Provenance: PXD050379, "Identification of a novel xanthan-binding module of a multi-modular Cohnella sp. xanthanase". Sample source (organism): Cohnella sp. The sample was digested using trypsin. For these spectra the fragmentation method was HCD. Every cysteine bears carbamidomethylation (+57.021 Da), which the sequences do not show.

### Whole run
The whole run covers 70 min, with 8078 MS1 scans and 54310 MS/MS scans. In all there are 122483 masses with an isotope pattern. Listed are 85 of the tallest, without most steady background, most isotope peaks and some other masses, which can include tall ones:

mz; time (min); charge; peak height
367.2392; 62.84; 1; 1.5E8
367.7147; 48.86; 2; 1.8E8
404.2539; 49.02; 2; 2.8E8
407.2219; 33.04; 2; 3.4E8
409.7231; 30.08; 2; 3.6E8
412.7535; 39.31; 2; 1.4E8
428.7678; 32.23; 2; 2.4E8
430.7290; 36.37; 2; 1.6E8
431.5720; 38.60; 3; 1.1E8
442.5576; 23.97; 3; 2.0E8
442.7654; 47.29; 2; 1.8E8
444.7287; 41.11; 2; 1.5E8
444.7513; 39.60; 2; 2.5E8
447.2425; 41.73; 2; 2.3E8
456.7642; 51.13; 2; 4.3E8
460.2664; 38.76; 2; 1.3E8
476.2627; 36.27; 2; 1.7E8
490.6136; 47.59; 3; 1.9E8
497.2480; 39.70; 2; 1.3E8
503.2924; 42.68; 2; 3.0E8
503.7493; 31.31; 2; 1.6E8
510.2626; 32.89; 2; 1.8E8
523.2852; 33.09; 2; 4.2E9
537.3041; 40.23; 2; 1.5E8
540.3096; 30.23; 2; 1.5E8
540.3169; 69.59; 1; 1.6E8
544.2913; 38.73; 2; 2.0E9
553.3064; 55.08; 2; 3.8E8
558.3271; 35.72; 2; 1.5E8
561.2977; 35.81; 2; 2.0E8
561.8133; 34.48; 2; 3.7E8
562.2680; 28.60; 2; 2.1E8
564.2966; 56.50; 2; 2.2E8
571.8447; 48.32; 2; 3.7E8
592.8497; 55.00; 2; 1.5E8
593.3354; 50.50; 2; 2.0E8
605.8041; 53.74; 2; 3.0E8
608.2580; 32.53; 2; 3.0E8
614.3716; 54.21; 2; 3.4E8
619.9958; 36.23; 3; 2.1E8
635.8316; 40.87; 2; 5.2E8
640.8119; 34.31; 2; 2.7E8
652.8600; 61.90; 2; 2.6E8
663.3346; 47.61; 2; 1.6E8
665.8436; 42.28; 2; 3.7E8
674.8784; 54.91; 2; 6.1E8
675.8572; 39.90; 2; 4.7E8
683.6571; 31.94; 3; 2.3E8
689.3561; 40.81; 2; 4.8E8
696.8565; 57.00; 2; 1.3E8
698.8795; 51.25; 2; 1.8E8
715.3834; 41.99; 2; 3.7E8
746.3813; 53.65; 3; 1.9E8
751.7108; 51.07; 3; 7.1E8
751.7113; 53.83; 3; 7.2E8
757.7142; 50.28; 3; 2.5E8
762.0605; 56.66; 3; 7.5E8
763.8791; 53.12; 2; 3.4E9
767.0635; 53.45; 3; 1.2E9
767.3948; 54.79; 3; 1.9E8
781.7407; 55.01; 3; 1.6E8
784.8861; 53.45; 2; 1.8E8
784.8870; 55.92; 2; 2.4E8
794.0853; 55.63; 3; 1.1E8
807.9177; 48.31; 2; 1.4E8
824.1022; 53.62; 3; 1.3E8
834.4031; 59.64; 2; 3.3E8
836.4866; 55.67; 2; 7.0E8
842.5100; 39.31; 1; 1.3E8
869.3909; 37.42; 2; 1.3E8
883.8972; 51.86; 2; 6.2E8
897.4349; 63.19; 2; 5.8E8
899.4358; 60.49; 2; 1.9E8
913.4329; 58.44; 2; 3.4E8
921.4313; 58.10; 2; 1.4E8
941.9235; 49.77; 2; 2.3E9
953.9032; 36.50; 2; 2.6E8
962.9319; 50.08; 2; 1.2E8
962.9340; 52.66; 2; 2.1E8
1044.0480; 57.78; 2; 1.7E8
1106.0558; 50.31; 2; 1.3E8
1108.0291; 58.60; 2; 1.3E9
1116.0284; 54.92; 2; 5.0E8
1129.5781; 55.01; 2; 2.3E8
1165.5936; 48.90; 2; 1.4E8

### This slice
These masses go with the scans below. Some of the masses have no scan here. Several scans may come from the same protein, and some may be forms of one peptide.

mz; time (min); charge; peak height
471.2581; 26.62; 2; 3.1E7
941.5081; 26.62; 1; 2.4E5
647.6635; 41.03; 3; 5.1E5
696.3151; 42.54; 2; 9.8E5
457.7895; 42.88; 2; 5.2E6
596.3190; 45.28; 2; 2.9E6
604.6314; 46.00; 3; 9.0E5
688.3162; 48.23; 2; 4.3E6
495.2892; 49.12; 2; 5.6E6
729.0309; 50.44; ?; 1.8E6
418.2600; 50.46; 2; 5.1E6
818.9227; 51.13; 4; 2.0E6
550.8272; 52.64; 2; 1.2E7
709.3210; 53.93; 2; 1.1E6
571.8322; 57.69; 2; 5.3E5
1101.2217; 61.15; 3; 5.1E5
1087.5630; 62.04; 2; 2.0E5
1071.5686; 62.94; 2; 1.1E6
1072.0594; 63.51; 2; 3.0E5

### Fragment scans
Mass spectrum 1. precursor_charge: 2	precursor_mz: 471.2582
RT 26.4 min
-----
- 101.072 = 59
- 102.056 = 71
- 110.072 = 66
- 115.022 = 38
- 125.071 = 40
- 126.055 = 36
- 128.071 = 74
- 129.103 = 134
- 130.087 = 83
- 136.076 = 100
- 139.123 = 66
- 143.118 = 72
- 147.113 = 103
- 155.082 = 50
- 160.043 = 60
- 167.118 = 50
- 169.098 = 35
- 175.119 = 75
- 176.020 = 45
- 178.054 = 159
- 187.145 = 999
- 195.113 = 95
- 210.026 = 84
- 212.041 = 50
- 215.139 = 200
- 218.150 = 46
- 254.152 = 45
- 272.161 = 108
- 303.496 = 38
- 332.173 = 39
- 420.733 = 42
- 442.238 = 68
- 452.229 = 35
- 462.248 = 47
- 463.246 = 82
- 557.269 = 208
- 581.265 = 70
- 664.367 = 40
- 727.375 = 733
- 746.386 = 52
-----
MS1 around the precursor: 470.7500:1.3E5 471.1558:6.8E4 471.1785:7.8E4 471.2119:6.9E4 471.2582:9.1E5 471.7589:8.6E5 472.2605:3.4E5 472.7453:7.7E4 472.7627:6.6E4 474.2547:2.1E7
Matched peaks:
102.056  immonium E
110.072  immonium H
129.103  y1-H2O+
130.087  y1-NH3+
147.113  y1+
187.145  a2+
215.139  b2+
254.152  b3-H2O+
272.161  b3+
420.733  y8++
452.229  y4-H2O+
462.248  precursor-H2O++
557.269  y5+
727.375  y7+
Proposed sequence: TLGISGHEK
Match confidence: 99%
From: Aconitate hydratase (acnA, A0ABT6TQS6, Cohnella hashimotonis)

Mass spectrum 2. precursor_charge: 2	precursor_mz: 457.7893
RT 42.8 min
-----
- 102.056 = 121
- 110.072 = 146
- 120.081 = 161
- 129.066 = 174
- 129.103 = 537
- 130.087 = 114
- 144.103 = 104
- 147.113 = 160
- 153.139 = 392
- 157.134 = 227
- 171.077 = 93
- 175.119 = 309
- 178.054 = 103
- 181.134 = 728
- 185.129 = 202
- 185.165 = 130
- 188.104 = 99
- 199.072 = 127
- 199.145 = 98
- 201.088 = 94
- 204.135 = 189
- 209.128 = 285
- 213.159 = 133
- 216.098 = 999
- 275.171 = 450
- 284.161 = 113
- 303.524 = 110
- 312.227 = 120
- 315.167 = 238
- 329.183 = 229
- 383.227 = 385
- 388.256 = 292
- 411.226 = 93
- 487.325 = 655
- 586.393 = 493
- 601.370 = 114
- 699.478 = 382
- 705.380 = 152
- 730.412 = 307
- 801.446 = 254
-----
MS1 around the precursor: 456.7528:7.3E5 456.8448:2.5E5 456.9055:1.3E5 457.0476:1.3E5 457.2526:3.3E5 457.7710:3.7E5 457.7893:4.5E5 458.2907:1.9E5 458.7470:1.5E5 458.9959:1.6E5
Matched peaks:
129.066  internal-AG
129.103  y1-H2O+
130.087  y1-NH3+
147.113  y1+
157.134  internal-IA-CO
185.129  internal-IA
185.165  internal-LV-CO
188.104  a2+
199.072  b2-NH3+
199.145  internal-VV
204.135  y2+
213.159  internal-LV
216.098  b2+
275.171  y3+
312.227  internal-LVV
329.183  b3+
388.256  y4+
411.226  b4-NH3+
487.325  y5+
586.393  y6+
699.478  y7+
Proposed sequence: TNLVVIAGK
Match confidence: 99%
From: Aconitate hydratase (acnA, A0ABT6TQS6, Cohnella hashimotonis)

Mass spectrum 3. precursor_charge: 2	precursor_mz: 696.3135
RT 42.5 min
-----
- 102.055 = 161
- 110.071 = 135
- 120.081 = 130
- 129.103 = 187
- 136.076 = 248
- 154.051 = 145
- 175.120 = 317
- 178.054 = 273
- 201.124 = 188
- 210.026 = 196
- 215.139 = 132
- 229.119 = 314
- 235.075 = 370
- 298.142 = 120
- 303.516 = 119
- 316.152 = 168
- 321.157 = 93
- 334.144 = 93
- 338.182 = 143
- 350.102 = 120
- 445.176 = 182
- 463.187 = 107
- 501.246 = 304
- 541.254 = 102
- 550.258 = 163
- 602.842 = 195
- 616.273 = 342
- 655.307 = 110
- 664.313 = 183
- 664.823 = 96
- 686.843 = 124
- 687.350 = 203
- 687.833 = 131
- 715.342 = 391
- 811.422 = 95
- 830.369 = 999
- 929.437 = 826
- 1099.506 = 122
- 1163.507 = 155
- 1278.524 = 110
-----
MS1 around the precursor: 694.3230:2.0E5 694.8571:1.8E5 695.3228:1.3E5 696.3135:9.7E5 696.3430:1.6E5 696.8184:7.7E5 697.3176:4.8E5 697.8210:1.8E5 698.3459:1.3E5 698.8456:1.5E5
Matched peaks:
136.076  immonium Y
175.120  y1+
201.124  a2+
229.119  b2+
235.075  internal-SM[+15.9949]
298.142  b3-H2O+
316.152  b3+
321.157  y2-NH3+
334.144  internal-SM[+15.9949]V
338.182  y2+
350.102  internal-DSM[+15.9949]
445.176  b4-H2O+
463.187  b4+
501.246  y3+
616.273  y4+
664.313  precursor-CH4SO++
715.342  y5+
830.369  y6+
929.437  y7+
1099.506  y9-CH4SO+
1163.507  y9+
1278.524  y10+
Proposed sequence: LDSM[+15.9949]VDVDYYR
Match confidence: 99%
From: Aconitate hydratase (acnA, A0ABT6TQS6, Cohnella hashimotonis)

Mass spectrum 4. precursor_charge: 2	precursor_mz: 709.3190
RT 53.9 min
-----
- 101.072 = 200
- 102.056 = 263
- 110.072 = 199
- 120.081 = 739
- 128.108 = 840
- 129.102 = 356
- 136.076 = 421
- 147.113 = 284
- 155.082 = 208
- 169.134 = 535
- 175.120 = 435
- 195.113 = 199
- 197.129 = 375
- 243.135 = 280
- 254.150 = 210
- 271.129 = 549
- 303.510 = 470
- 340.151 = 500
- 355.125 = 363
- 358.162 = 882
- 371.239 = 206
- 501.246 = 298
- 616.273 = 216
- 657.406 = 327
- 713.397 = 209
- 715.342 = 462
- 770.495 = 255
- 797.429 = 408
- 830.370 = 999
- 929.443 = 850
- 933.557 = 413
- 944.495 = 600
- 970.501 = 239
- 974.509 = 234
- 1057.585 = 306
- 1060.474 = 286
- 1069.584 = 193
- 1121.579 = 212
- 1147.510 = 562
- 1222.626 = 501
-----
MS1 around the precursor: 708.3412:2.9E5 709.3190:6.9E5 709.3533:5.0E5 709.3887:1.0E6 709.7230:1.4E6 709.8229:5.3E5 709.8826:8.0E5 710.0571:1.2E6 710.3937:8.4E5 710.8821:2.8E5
Against scan 3, the neutral mass is about 26.01 Da heavier. Shared peaks include scan 3's y1+, y3+, y4+, y5+, y6+ and y7+.
Matched peaks:
128.108  a1+
136.076  immonium Y
175.120  y1+
243.135  a2+
271.129  b2+
340.151  b3-H2O+
358.162  b3+
501.246  y3+
616.273  y4+
715.342  y5+
830.370  y6+
929.443  y7+
1060.474  y8+
1147.510  y9+
Proposed sequence: [+42.0106]-LDSMVDVDYYR
Match confidence: 85%
Other possibilities: anything else, 15%
From: Aconitate hydratase (acnA, A0ABT6TQS6, Cohnella hashimotonis)

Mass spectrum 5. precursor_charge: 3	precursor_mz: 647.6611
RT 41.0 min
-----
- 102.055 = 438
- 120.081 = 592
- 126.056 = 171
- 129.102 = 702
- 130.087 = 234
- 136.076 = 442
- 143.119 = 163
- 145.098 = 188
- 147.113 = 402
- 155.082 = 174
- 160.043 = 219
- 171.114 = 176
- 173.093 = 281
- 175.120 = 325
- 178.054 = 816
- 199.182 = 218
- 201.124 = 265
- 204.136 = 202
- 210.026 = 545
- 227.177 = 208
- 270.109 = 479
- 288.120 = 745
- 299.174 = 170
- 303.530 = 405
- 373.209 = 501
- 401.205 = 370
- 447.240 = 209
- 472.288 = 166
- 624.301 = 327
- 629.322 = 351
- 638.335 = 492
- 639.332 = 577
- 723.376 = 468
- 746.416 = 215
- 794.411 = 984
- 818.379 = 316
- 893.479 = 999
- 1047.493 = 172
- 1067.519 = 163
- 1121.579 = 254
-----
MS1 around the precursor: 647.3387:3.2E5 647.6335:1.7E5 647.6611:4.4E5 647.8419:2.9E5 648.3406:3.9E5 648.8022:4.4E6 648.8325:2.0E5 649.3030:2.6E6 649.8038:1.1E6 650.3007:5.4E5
Matched peaks:
102.055  immonium E
120.081  immonium F
129.102  b2++
130.087  y1-NH3+
147.113  y1+
447.240  y3+
746.416  b6+
818.379  y6+
893.479  b7+
1047.493  y8+
Proposed sequence: KKFENVFTQNEQWNK with an M+1 precursor
Match confidence: 80%
Other possibilities: anything else, 20%
From: Aconitate hydratase (acnA, A0ABT6TQS6, Cohnella hashimotonis), if the peptide is right

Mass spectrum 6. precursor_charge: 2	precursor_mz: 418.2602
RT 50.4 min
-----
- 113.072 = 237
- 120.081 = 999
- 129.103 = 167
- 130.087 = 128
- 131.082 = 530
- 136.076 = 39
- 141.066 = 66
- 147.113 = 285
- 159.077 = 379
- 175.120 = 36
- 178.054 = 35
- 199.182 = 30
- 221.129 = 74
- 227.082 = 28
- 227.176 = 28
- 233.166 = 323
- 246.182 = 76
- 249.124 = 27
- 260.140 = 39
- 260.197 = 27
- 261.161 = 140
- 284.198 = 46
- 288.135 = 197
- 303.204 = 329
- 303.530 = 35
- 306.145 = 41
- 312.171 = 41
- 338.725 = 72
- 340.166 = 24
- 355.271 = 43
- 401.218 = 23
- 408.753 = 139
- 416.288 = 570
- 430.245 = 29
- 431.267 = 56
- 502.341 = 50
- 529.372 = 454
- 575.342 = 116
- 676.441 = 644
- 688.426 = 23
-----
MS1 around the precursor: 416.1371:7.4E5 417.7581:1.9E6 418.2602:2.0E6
Matched peaks:
120.081  immonium F
129.103  y1-H2O+
130.087  y1-NH3+
131.082  a2+
141.066  b2-H2O+
147.113  y1+
159.077  b2+
199.182  internal-LL-CO
221.129  internal-TF-CO
227.176  internal-LL
233.166  internal-FL-CO
246.182  y2+
249.124  internal-TF
261.161  internal-FL
284.198  internal-LLG
288.135  b3-H2O+
303.204  y3+
306.145  b3+
338.725  y6++
401.218  b4-H2O+
408.753  precursor-H2O++
416.288  y4+
431.267  internal-FLLG
529.372  y5+
676.441  y6+
Proposed sequence: GTFLLGVK with an M+1 precursor
Match confidence: 99%
From: Aconitate hydratase (acnA, A0ABT6TQS6, Cohnella hashimotonis)

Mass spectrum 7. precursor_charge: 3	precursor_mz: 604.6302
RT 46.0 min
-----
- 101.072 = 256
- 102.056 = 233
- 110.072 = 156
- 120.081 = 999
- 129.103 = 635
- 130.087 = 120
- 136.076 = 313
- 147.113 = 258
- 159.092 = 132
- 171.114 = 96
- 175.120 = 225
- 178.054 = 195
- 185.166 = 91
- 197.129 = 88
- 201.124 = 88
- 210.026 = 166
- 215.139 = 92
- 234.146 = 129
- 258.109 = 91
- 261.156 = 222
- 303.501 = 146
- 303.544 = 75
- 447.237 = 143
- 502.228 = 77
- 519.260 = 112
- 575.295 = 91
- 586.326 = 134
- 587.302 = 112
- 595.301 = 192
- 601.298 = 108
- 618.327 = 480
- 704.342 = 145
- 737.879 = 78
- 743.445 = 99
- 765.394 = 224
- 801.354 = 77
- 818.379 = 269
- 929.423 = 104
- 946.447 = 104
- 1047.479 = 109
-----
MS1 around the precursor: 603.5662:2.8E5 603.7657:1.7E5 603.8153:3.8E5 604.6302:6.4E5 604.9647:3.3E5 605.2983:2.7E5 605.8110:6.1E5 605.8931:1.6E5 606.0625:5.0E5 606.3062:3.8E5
Matched peaks:
101.072  immonium Q
102.056  immonium E
120.081  immonium F
129.103  y1-H2O+
130.087  y1-NH3+
147.113  y1+
159.092  immonium W
258.109  internal-EQ
261.156  y2+
447.237  y3+
502.228  b4-NH3+
519.260  b4+
575.295  y4+
601.298  b5-NH3+
618.327  b5+
704.342  y5+
765.394  b6+
801.354  y6-NH3+
818.379  y6+
929.423  y7-NH3+
946.447  y7+
1047.479  y8+
Proposed sequence: KFENVFTQNEQWNK
Match confidence: 99%
From: Aconitate hydratase (acnA, A0ABT6TQS6, Cohnella hashimotonis)

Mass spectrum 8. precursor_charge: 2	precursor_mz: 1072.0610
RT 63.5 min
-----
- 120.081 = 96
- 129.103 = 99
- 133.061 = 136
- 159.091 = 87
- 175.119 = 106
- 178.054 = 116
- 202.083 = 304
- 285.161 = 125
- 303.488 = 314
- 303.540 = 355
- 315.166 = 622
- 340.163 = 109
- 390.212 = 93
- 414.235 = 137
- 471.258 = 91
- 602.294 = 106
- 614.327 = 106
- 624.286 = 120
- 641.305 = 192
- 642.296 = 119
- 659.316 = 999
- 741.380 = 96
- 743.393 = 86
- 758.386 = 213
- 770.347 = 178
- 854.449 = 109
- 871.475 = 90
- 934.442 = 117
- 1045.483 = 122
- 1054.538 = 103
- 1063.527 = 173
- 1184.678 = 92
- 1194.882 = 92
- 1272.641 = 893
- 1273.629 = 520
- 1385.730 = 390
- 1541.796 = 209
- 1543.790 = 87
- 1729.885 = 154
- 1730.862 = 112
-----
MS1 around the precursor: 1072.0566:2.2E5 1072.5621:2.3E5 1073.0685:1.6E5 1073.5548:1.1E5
Matched peaks:
120.081  immonium F
129.103  y1-H2O+
159.091  immonium W
202.083  b2+
315.166  b3+
390.212  y3+
414.235  b4+
471.258  b5+
602.294  b6+
614.327  internal-PLQFQ
641.305  b7-H2O+
642.296  b7-NH3+
659.316  b7+
758.386  b8+
770.347  y7-NH3+
854.449  b9-NH3+
871.475  b9+
934.442  y8+
1045.483  y9-NH3+
1063.527  precursor-NH3++
1272.641  y11+
1385.730  y12+
1541.796  y14+
1729.885  y16+
Proposed sequence: SNLVGMGVLPLQFQPGN[+0.9840]GWK
Match confidence: 95%
From: Aconitate hydratase (acnA, A0ABT6TQS6, Cohnella hashimotonis)

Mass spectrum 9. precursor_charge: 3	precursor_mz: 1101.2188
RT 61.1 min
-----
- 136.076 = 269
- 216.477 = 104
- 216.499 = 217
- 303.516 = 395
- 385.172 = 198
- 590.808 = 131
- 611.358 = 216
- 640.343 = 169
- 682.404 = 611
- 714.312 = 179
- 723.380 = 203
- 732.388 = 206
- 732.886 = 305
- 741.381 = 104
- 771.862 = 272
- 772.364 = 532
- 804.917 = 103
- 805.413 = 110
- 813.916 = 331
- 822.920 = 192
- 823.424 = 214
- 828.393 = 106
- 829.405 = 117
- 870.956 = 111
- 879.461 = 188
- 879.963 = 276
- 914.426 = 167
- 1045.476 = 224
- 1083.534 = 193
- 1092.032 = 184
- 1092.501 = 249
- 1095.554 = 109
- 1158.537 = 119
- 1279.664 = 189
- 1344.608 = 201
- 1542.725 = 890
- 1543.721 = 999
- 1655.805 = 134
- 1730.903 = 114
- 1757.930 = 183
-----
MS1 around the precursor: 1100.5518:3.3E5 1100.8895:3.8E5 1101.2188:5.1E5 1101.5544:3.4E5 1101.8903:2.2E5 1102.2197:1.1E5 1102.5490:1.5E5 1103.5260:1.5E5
Matched peaks:
136.076  immonium Y
385.172  internal-PGTE
590.808  b12++
611.358  b5+
640.343  b13++
682.404  b6+
714.312  y6+
732.388  b15-H2O++
732.886  b15-NH3++
741.381  b15++
771.862  y14++
772.364  y14++ isotope
813.916  b16-H2O++
822.920  b16++
823.424  b16++ isotope
828.393  y15++
870.956  b17-NH3++
879.461  b17++
879.963  b17++ isotope
914.426  y8+
1045.476  y9+
1158.537  y10+
1279.664  b13+
1344.608  y12+
1542.725  y14+
1543.721  y14+ isotope
1655.805  y15+
1757.930  b17+
Proposed sequence: IRNQVAPGTEGGVTTYLPTGEIMSIYDASMK with an M+2 precursor
Match confidence: 90%
From: Aconitate hydratase (acnA, A0ABT6TQS6, Cohnella hashimotonis)

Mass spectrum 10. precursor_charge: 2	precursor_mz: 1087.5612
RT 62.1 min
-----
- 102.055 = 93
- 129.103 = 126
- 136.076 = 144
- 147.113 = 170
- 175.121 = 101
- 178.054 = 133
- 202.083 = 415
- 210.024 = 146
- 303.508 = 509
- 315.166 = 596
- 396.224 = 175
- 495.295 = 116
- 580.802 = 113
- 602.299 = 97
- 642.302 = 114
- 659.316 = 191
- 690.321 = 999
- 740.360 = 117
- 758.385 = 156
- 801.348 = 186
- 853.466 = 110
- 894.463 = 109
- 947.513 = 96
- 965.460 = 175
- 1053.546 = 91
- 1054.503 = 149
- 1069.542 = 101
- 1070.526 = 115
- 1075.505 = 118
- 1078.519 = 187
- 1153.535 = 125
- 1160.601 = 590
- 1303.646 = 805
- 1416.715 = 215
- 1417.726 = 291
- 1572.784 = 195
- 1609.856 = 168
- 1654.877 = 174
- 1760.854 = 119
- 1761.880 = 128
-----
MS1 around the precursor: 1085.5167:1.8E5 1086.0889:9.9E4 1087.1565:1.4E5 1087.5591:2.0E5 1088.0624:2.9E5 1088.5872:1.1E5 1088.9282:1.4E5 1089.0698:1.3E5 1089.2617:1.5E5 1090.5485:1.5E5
Compared with scan 8, this peptide measures about 31.00 Da heavier. Shared peaks include that scan's b2+, b3+, b6+, b7+ and b8+. Shifted by that mass: that scan's y8+ to 965.460, y11+ to 1303.646, y12+ to 1416.715, y16+ to 1760.854.
Matched peaks:
129.103  y1-H2O+
147.113  y1+
202.083  b2+
315.166  b3+
396.224  b4-H2O+
602.299  b6+
642.302  b7-NH3+
659.316  b7+
690.321  y6+
758.385  b8+
801.348  y7-NH3+
853.466  b9-H2O+
965.460  y8+
1303.646  y11+
1416.715  y12+
1417.726  y12+ isotope
1760.854  y16+
Proposed sequence: SNLVGMGVLPLQFQPGNGW[+31.9898]K
Match confidence: 85%
Other possibilities: anything else, 15%
From: Aconitate hydratase (acnA, A0ABT6TQS6, Cohnella hashimotonis)

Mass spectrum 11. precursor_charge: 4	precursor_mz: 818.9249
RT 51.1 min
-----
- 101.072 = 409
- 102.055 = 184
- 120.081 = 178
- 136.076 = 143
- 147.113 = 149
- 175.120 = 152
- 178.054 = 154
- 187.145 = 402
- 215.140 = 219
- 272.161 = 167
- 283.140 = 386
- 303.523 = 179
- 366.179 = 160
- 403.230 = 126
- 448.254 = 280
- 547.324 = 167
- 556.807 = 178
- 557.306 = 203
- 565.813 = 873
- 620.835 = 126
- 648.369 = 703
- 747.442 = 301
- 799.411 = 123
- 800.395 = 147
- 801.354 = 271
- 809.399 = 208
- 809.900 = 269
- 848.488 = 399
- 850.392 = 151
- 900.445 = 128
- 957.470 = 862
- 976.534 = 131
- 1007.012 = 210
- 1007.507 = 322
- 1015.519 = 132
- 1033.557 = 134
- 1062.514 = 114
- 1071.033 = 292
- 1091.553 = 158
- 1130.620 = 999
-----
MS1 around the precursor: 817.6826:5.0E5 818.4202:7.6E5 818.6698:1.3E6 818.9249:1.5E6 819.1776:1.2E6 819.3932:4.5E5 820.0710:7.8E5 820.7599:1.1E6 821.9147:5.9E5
Matched peaks:
101.072  immonium Q
102.055  immonium E
120.081  immonium F
175.120  y1+
187.145  a2+
215.140  b2+
272.161  b3+
283.140  internal-QPG
448.254  y4+
547.324  y5+
556.807  y11-H2O++
557.306  y11-NH3++
565.813  y11++
620.835  y12-H2O++
648.369  y6+
747.442  y7+
799.411  b15++
848.488  y8+
957.470  b18++
976.534  y9+
1007.012  b19++
1007.507  b19++ isotope
1033.557  y10+
1062.514  b20-NH3++
1071.033  b20++
1130.620  y11+
Proposed sequence: TLGISGHEKFDIEGLSNDVQPGQTVTVTATR with an M+2 precursor
Match confidence: 90%
From: Aconitate hydratase (acnA, A0ABT6TQS6, Cohnella hashimotonis)

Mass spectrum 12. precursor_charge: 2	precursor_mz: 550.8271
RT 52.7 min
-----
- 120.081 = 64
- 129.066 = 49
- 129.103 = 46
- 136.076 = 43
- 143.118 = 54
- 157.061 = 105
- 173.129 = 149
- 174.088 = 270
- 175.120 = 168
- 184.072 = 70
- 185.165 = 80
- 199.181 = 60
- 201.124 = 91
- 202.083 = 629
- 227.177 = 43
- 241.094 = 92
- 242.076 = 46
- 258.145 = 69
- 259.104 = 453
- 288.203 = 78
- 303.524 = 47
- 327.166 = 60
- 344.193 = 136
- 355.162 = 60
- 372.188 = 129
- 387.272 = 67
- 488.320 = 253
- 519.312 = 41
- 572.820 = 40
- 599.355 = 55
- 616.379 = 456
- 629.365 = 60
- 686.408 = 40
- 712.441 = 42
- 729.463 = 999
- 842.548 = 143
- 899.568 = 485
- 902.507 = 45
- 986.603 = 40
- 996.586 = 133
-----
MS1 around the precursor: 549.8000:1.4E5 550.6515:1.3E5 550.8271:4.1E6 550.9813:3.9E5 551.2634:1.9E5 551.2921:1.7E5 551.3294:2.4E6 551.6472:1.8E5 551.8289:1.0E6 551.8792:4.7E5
Matched peaks:
173.129  internal-TV-CO
174.088  a2+
175.120  y1+
184.072  b2-H2O+
199.181  internal-IL-CO
201.124  internal-TV
202.083  b2+
227.177  internal-IL
241.094  b3-H2O+
242.076  b3-NH3+
258.145  internal-SGI
259.104  b3+
288.203  y2+
344.193  a4+
355.162  b4-NH3+
372.188  b4+
387.272  y3+
488.320  y4+
599.355  y5-NH3+
616.379  y5+
712.441  y6-NH3+
729.463  y6+
842.548  y7+
899.568  y8+
986.603  y9+
Proposed sequence: NSGILQTVLR
Match confidence: 99%
From: Aconitate hydratase (acnA, A0ABT6TQS6, Cohnella hashimotonis)

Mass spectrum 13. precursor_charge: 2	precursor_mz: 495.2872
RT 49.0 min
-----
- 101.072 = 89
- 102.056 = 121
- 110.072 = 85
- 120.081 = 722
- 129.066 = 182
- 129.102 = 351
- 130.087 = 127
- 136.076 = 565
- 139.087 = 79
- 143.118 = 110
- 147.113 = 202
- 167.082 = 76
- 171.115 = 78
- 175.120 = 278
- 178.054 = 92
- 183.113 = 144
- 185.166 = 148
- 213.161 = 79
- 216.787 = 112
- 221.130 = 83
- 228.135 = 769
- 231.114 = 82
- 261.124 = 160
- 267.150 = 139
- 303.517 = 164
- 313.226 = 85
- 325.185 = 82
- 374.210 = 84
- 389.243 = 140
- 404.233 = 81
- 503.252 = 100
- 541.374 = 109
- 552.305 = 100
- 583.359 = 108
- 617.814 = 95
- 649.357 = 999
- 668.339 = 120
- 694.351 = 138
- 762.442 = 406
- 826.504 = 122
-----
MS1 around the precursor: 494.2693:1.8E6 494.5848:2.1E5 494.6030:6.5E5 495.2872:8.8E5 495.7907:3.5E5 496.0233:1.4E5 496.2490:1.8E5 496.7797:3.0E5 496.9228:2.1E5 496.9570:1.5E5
Matched peaks:
101.072  a2+
102.056  immonium E
129.066  b2+
129.102  y1-H2O+
130.087  y1-NH3+
136.076  immonium Y
147.113  y1+
185.166  internal-VL-CO
213.161  internal-VL
228.135  b3+
261.124  internal-PY
325.185  y5++
374.210  internal-LPY
389.243  y3+
503.252  internal-PYLE
552.305  y4+
649.357  y5+
762.442  y6+
Proposed sequence: AGVLPYLEK
Match confidence: 99%
From: Aconitate hydratase (acnA, A0ABT6TQS6, Cohnella hashimotonis)

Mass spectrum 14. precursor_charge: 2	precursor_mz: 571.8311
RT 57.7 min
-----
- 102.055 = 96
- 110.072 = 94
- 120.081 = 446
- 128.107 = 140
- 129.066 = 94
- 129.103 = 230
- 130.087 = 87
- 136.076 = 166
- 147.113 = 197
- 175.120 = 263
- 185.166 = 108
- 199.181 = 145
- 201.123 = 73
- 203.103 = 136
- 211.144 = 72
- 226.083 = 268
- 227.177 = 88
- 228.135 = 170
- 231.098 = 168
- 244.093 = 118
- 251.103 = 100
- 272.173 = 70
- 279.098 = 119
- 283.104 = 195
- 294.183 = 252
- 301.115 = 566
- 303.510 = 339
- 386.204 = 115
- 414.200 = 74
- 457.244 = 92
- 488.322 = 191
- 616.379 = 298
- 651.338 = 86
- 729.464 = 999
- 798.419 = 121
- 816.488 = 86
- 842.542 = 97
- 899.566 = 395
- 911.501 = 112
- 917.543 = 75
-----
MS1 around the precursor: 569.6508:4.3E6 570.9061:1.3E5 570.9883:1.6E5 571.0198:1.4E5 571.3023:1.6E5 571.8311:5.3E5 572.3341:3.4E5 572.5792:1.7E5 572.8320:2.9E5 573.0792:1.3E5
Relative to scan 12, this peptide measures about 42.01 Da heavier. The peaks in common include that scan's y1+, y4+, y5+, y6+, y7+ and y8+. Shifted by that mass: scan 12's b2+ to 244.093, b3+ to 301.115, b4+ to 414.200.
Matched peaks:
129.066  a1+
175.120  y1+
199.181  internal-IL-CO
201.123  internal-TV
226.083  b2-H2O+
227.177  internal-IL
244.093  b2+
283.104  b3-H2O+
301.115  b3+
386.204  a4+
414.200  b4+
488.322  y4+
616.379  y5+
729.464  y6+
842.542  y7+
899.566  y8+
Proposed sequence: [+42.0106]-NSGILQTVLR
Match confidence: 85%
Other possibilities: anything else, 15%
From: Aconitate hydratase (acnA, A0ABT6TQS6, Cohnella hashimotonis)

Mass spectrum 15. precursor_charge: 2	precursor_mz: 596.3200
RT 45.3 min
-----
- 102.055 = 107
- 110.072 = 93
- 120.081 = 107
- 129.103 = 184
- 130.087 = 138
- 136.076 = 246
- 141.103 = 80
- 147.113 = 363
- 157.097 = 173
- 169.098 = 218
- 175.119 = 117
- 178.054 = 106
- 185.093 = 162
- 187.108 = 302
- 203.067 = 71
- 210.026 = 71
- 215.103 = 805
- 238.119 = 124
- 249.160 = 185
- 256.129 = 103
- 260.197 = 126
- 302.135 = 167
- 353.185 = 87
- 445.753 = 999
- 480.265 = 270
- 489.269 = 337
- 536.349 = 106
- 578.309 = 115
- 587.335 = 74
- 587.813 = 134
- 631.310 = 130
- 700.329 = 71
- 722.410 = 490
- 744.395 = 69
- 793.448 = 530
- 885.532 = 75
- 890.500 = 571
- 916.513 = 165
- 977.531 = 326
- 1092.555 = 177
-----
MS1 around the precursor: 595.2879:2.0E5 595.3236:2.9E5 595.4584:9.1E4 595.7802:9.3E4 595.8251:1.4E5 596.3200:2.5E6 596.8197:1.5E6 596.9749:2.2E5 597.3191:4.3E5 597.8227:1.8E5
Matched peaks:
102.055  immonium E
129.103  y1-H2O+
130.087  y1-NH3+
136.076  immonium Y
141.103  internal-PA-CO
147.113  y1+
157.097  internal-SP-CO
169.098  internal-PA
185.093  internal-SP
187.108  a2+
203.067  internal-DS
215.103  b2+
238.119  internal-SPA-H2O
256.129  internal-SPA
260.197  y2+
302.135  b3+
445.753  y8++
480.265  y9-H2O++
489.269  y9++
536.349  y4+
631.310  internal-PAGEYL
722.410  y6+
793.448  y7+
890.500  y8+
977.531  y9+
1092.555  y10+
Proposed sequence: VDSPAGEYLIK
Match confidence: 99%
From: Aconitate hydratase (acnA, A0ABT6TQS6, Cohnella hashimotonis)

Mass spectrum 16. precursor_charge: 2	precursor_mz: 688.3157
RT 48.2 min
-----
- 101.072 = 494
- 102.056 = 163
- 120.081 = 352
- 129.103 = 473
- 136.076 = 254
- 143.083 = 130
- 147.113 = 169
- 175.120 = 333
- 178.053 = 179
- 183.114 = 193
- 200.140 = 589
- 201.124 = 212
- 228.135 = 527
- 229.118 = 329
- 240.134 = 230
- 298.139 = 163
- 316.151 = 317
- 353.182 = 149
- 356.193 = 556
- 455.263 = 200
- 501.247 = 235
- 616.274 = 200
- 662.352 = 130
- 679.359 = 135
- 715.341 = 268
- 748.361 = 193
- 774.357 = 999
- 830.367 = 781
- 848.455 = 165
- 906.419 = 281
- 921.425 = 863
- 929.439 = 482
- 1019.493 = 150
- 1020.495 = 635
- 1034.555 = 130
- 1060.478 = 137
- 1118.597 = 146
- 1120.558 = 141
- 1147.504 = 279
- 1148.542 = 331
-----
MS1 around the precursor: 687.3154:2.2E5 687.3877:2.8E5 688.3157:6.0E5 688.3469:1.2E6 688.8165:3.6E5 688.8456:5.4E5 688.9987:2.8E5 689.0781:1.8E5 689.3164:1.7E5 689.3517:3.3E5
Against scan 3, this peptide measures about 16.00 Da lighter. The peaks in common include that scan's b2+, b3+, y1+, y3+, y4+, y5+, y6+ and y7+. Shifted by that mass: that scan's y9+ to 1147.504.
Matched peaks:
136.076  immonium Y
175.120  y1+
201.124  a2+
229.118  b2+
298.139  b3-H2O+
316.151  b3+
501.247  y3+
616.274  y4+
715.341  y5+
830.367  y6+
929.439  y7+
1060.478  y8+
1147.504  y9+
Proposed sequence: LDSMVDVDYYR
Match confidence: 99%
From: Aconitate hydratase (acnA, A0ABT6TQS6, Cohnella hashimotonis)

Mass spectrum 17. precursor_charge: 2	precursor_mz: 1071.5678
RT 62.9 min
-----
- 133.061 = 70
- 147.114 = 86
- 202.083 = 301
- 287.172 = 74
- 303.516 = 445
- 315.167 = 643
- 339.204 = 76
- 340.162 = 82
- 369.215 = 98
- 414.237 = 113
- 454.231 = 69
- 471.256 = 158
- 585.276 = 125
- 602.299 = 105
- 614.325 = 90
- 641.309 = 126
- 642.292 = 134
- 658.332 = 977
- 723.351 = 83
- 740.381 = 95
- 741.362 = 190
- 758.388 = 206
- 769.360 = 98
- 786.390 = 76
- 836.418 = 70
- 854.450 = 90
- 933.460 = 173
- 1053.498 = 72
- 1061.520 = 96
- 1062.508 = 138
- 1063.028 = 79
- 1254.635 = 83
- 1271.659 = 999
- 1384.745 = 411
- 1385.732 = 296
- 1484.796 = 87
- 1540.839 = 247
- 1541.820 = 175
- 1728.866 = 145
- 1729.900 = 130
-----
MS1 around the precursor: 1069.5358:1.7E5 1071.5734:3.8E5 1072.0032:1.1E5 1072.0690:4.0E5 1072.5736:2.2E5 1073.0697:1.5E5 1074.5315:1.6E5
Against scan 8, this peptide measures about 0.99 Da lighter. The peaks in common include scan 8's b2+, b3+, b4+, b5+, b6+ and b8+. Moved by the same mass: scan 8's y8+ to 933.460, y11+ to 1271.659, y12+ to 1384.745, y14+ to 1540.839.
Matched peaks:
147.114  y1+
202.083  b2+
287.172  a3+
315.167  b3+
339.204  internal-PLQ
414.237  b4+
454.231  b5-NH3+
471.256  b5+
585.276  b6-NH3+
602.299  b6+
641.309  b7-H2O+
642.292  b7-NH3+
658.332  y6+
740.381  b8-H2O+
741.362  b8-NH3+
758.388  b8+
769.360  y7-NH3+
786.390  y7+
854.450  b9-NH3+
933.460  y8+
1061.520  y9+
1254.635  y11-NH3+
1271.659  y11+
1384.745  y12+
1484.796  b14+
1540.839  y14+
Proposed sequence: SNLVGMGVLPLQFQPGNGWK
Match confidence: 99%
From: Aconitate hydratase (acnA, A0ABT6TQS6, Cohnella hashimotonis)

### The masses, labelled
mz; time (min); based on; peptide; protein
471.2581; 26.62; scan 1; TLGISGHEK; acnA
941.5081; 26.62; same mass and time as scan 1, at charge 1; TLGISGHEK; acnA
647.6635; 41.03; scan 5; KKFENVFTQNEQWNK with an M+1 precursor (uncertain); acnA, if the peptide is right
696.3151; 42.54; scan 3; LDSM[+15.9949]VDVDYYR; acnA
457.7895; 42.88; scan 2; TNLVVIAGK; acnA
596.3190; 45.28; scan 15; VDSPAGEYLIK; acnA
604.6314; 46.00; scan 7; KFENVFTQNEQWNK; acnA
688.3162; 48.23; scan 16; LDSMVDVDYYR; acnA
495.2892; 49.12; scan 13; AGVLPYLEK; acnA
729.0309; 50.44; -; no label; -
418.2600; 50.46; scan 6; GTFLLGVK with an M+1 precursor; acnA
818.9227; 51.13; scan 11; TLGISGHEKFDIEGLSNDVQPGQTVTVTATR with an M+2 precursor; acnA
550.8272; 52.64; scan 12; NSGILQTVLR; acnA
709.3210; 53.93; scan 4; [+42.0106]-LDSMVDVDYYR; acnA
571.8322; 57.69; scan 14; [+42.0106]-NSGILQTVLR; acnA
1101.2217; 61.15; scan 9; IRNQVAPGTEGGVTTYLPTGEIMSIYDASMK with an M+2 precursor; acnA
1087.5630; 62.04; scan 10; SNLVGMGVLPLQFQPGNGW[+31.9898]K; acnA
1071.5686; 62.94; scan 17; SNLVGMGVLPLQFQPGNGWK; acnA
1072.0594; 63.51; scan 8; SNLVGMGVLPLQFQPGN[+0.9840]GWK; acnA

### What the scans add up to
- Scans 1, 2, 3, 4, 6, 7, 8, 9, 10, 11, 12, 13, 14, 15, 16 and 17: 11 peptides of Aconitate hydratase (acnA, A0ABT6TQS6, Cohnella hashimotonis). These scans cover residues 492-500, 619-632, 695-705, 736-766, 772-780, 794-801, 814-864 and 878-898 of its 904 residues. Scan 5 may belong here too.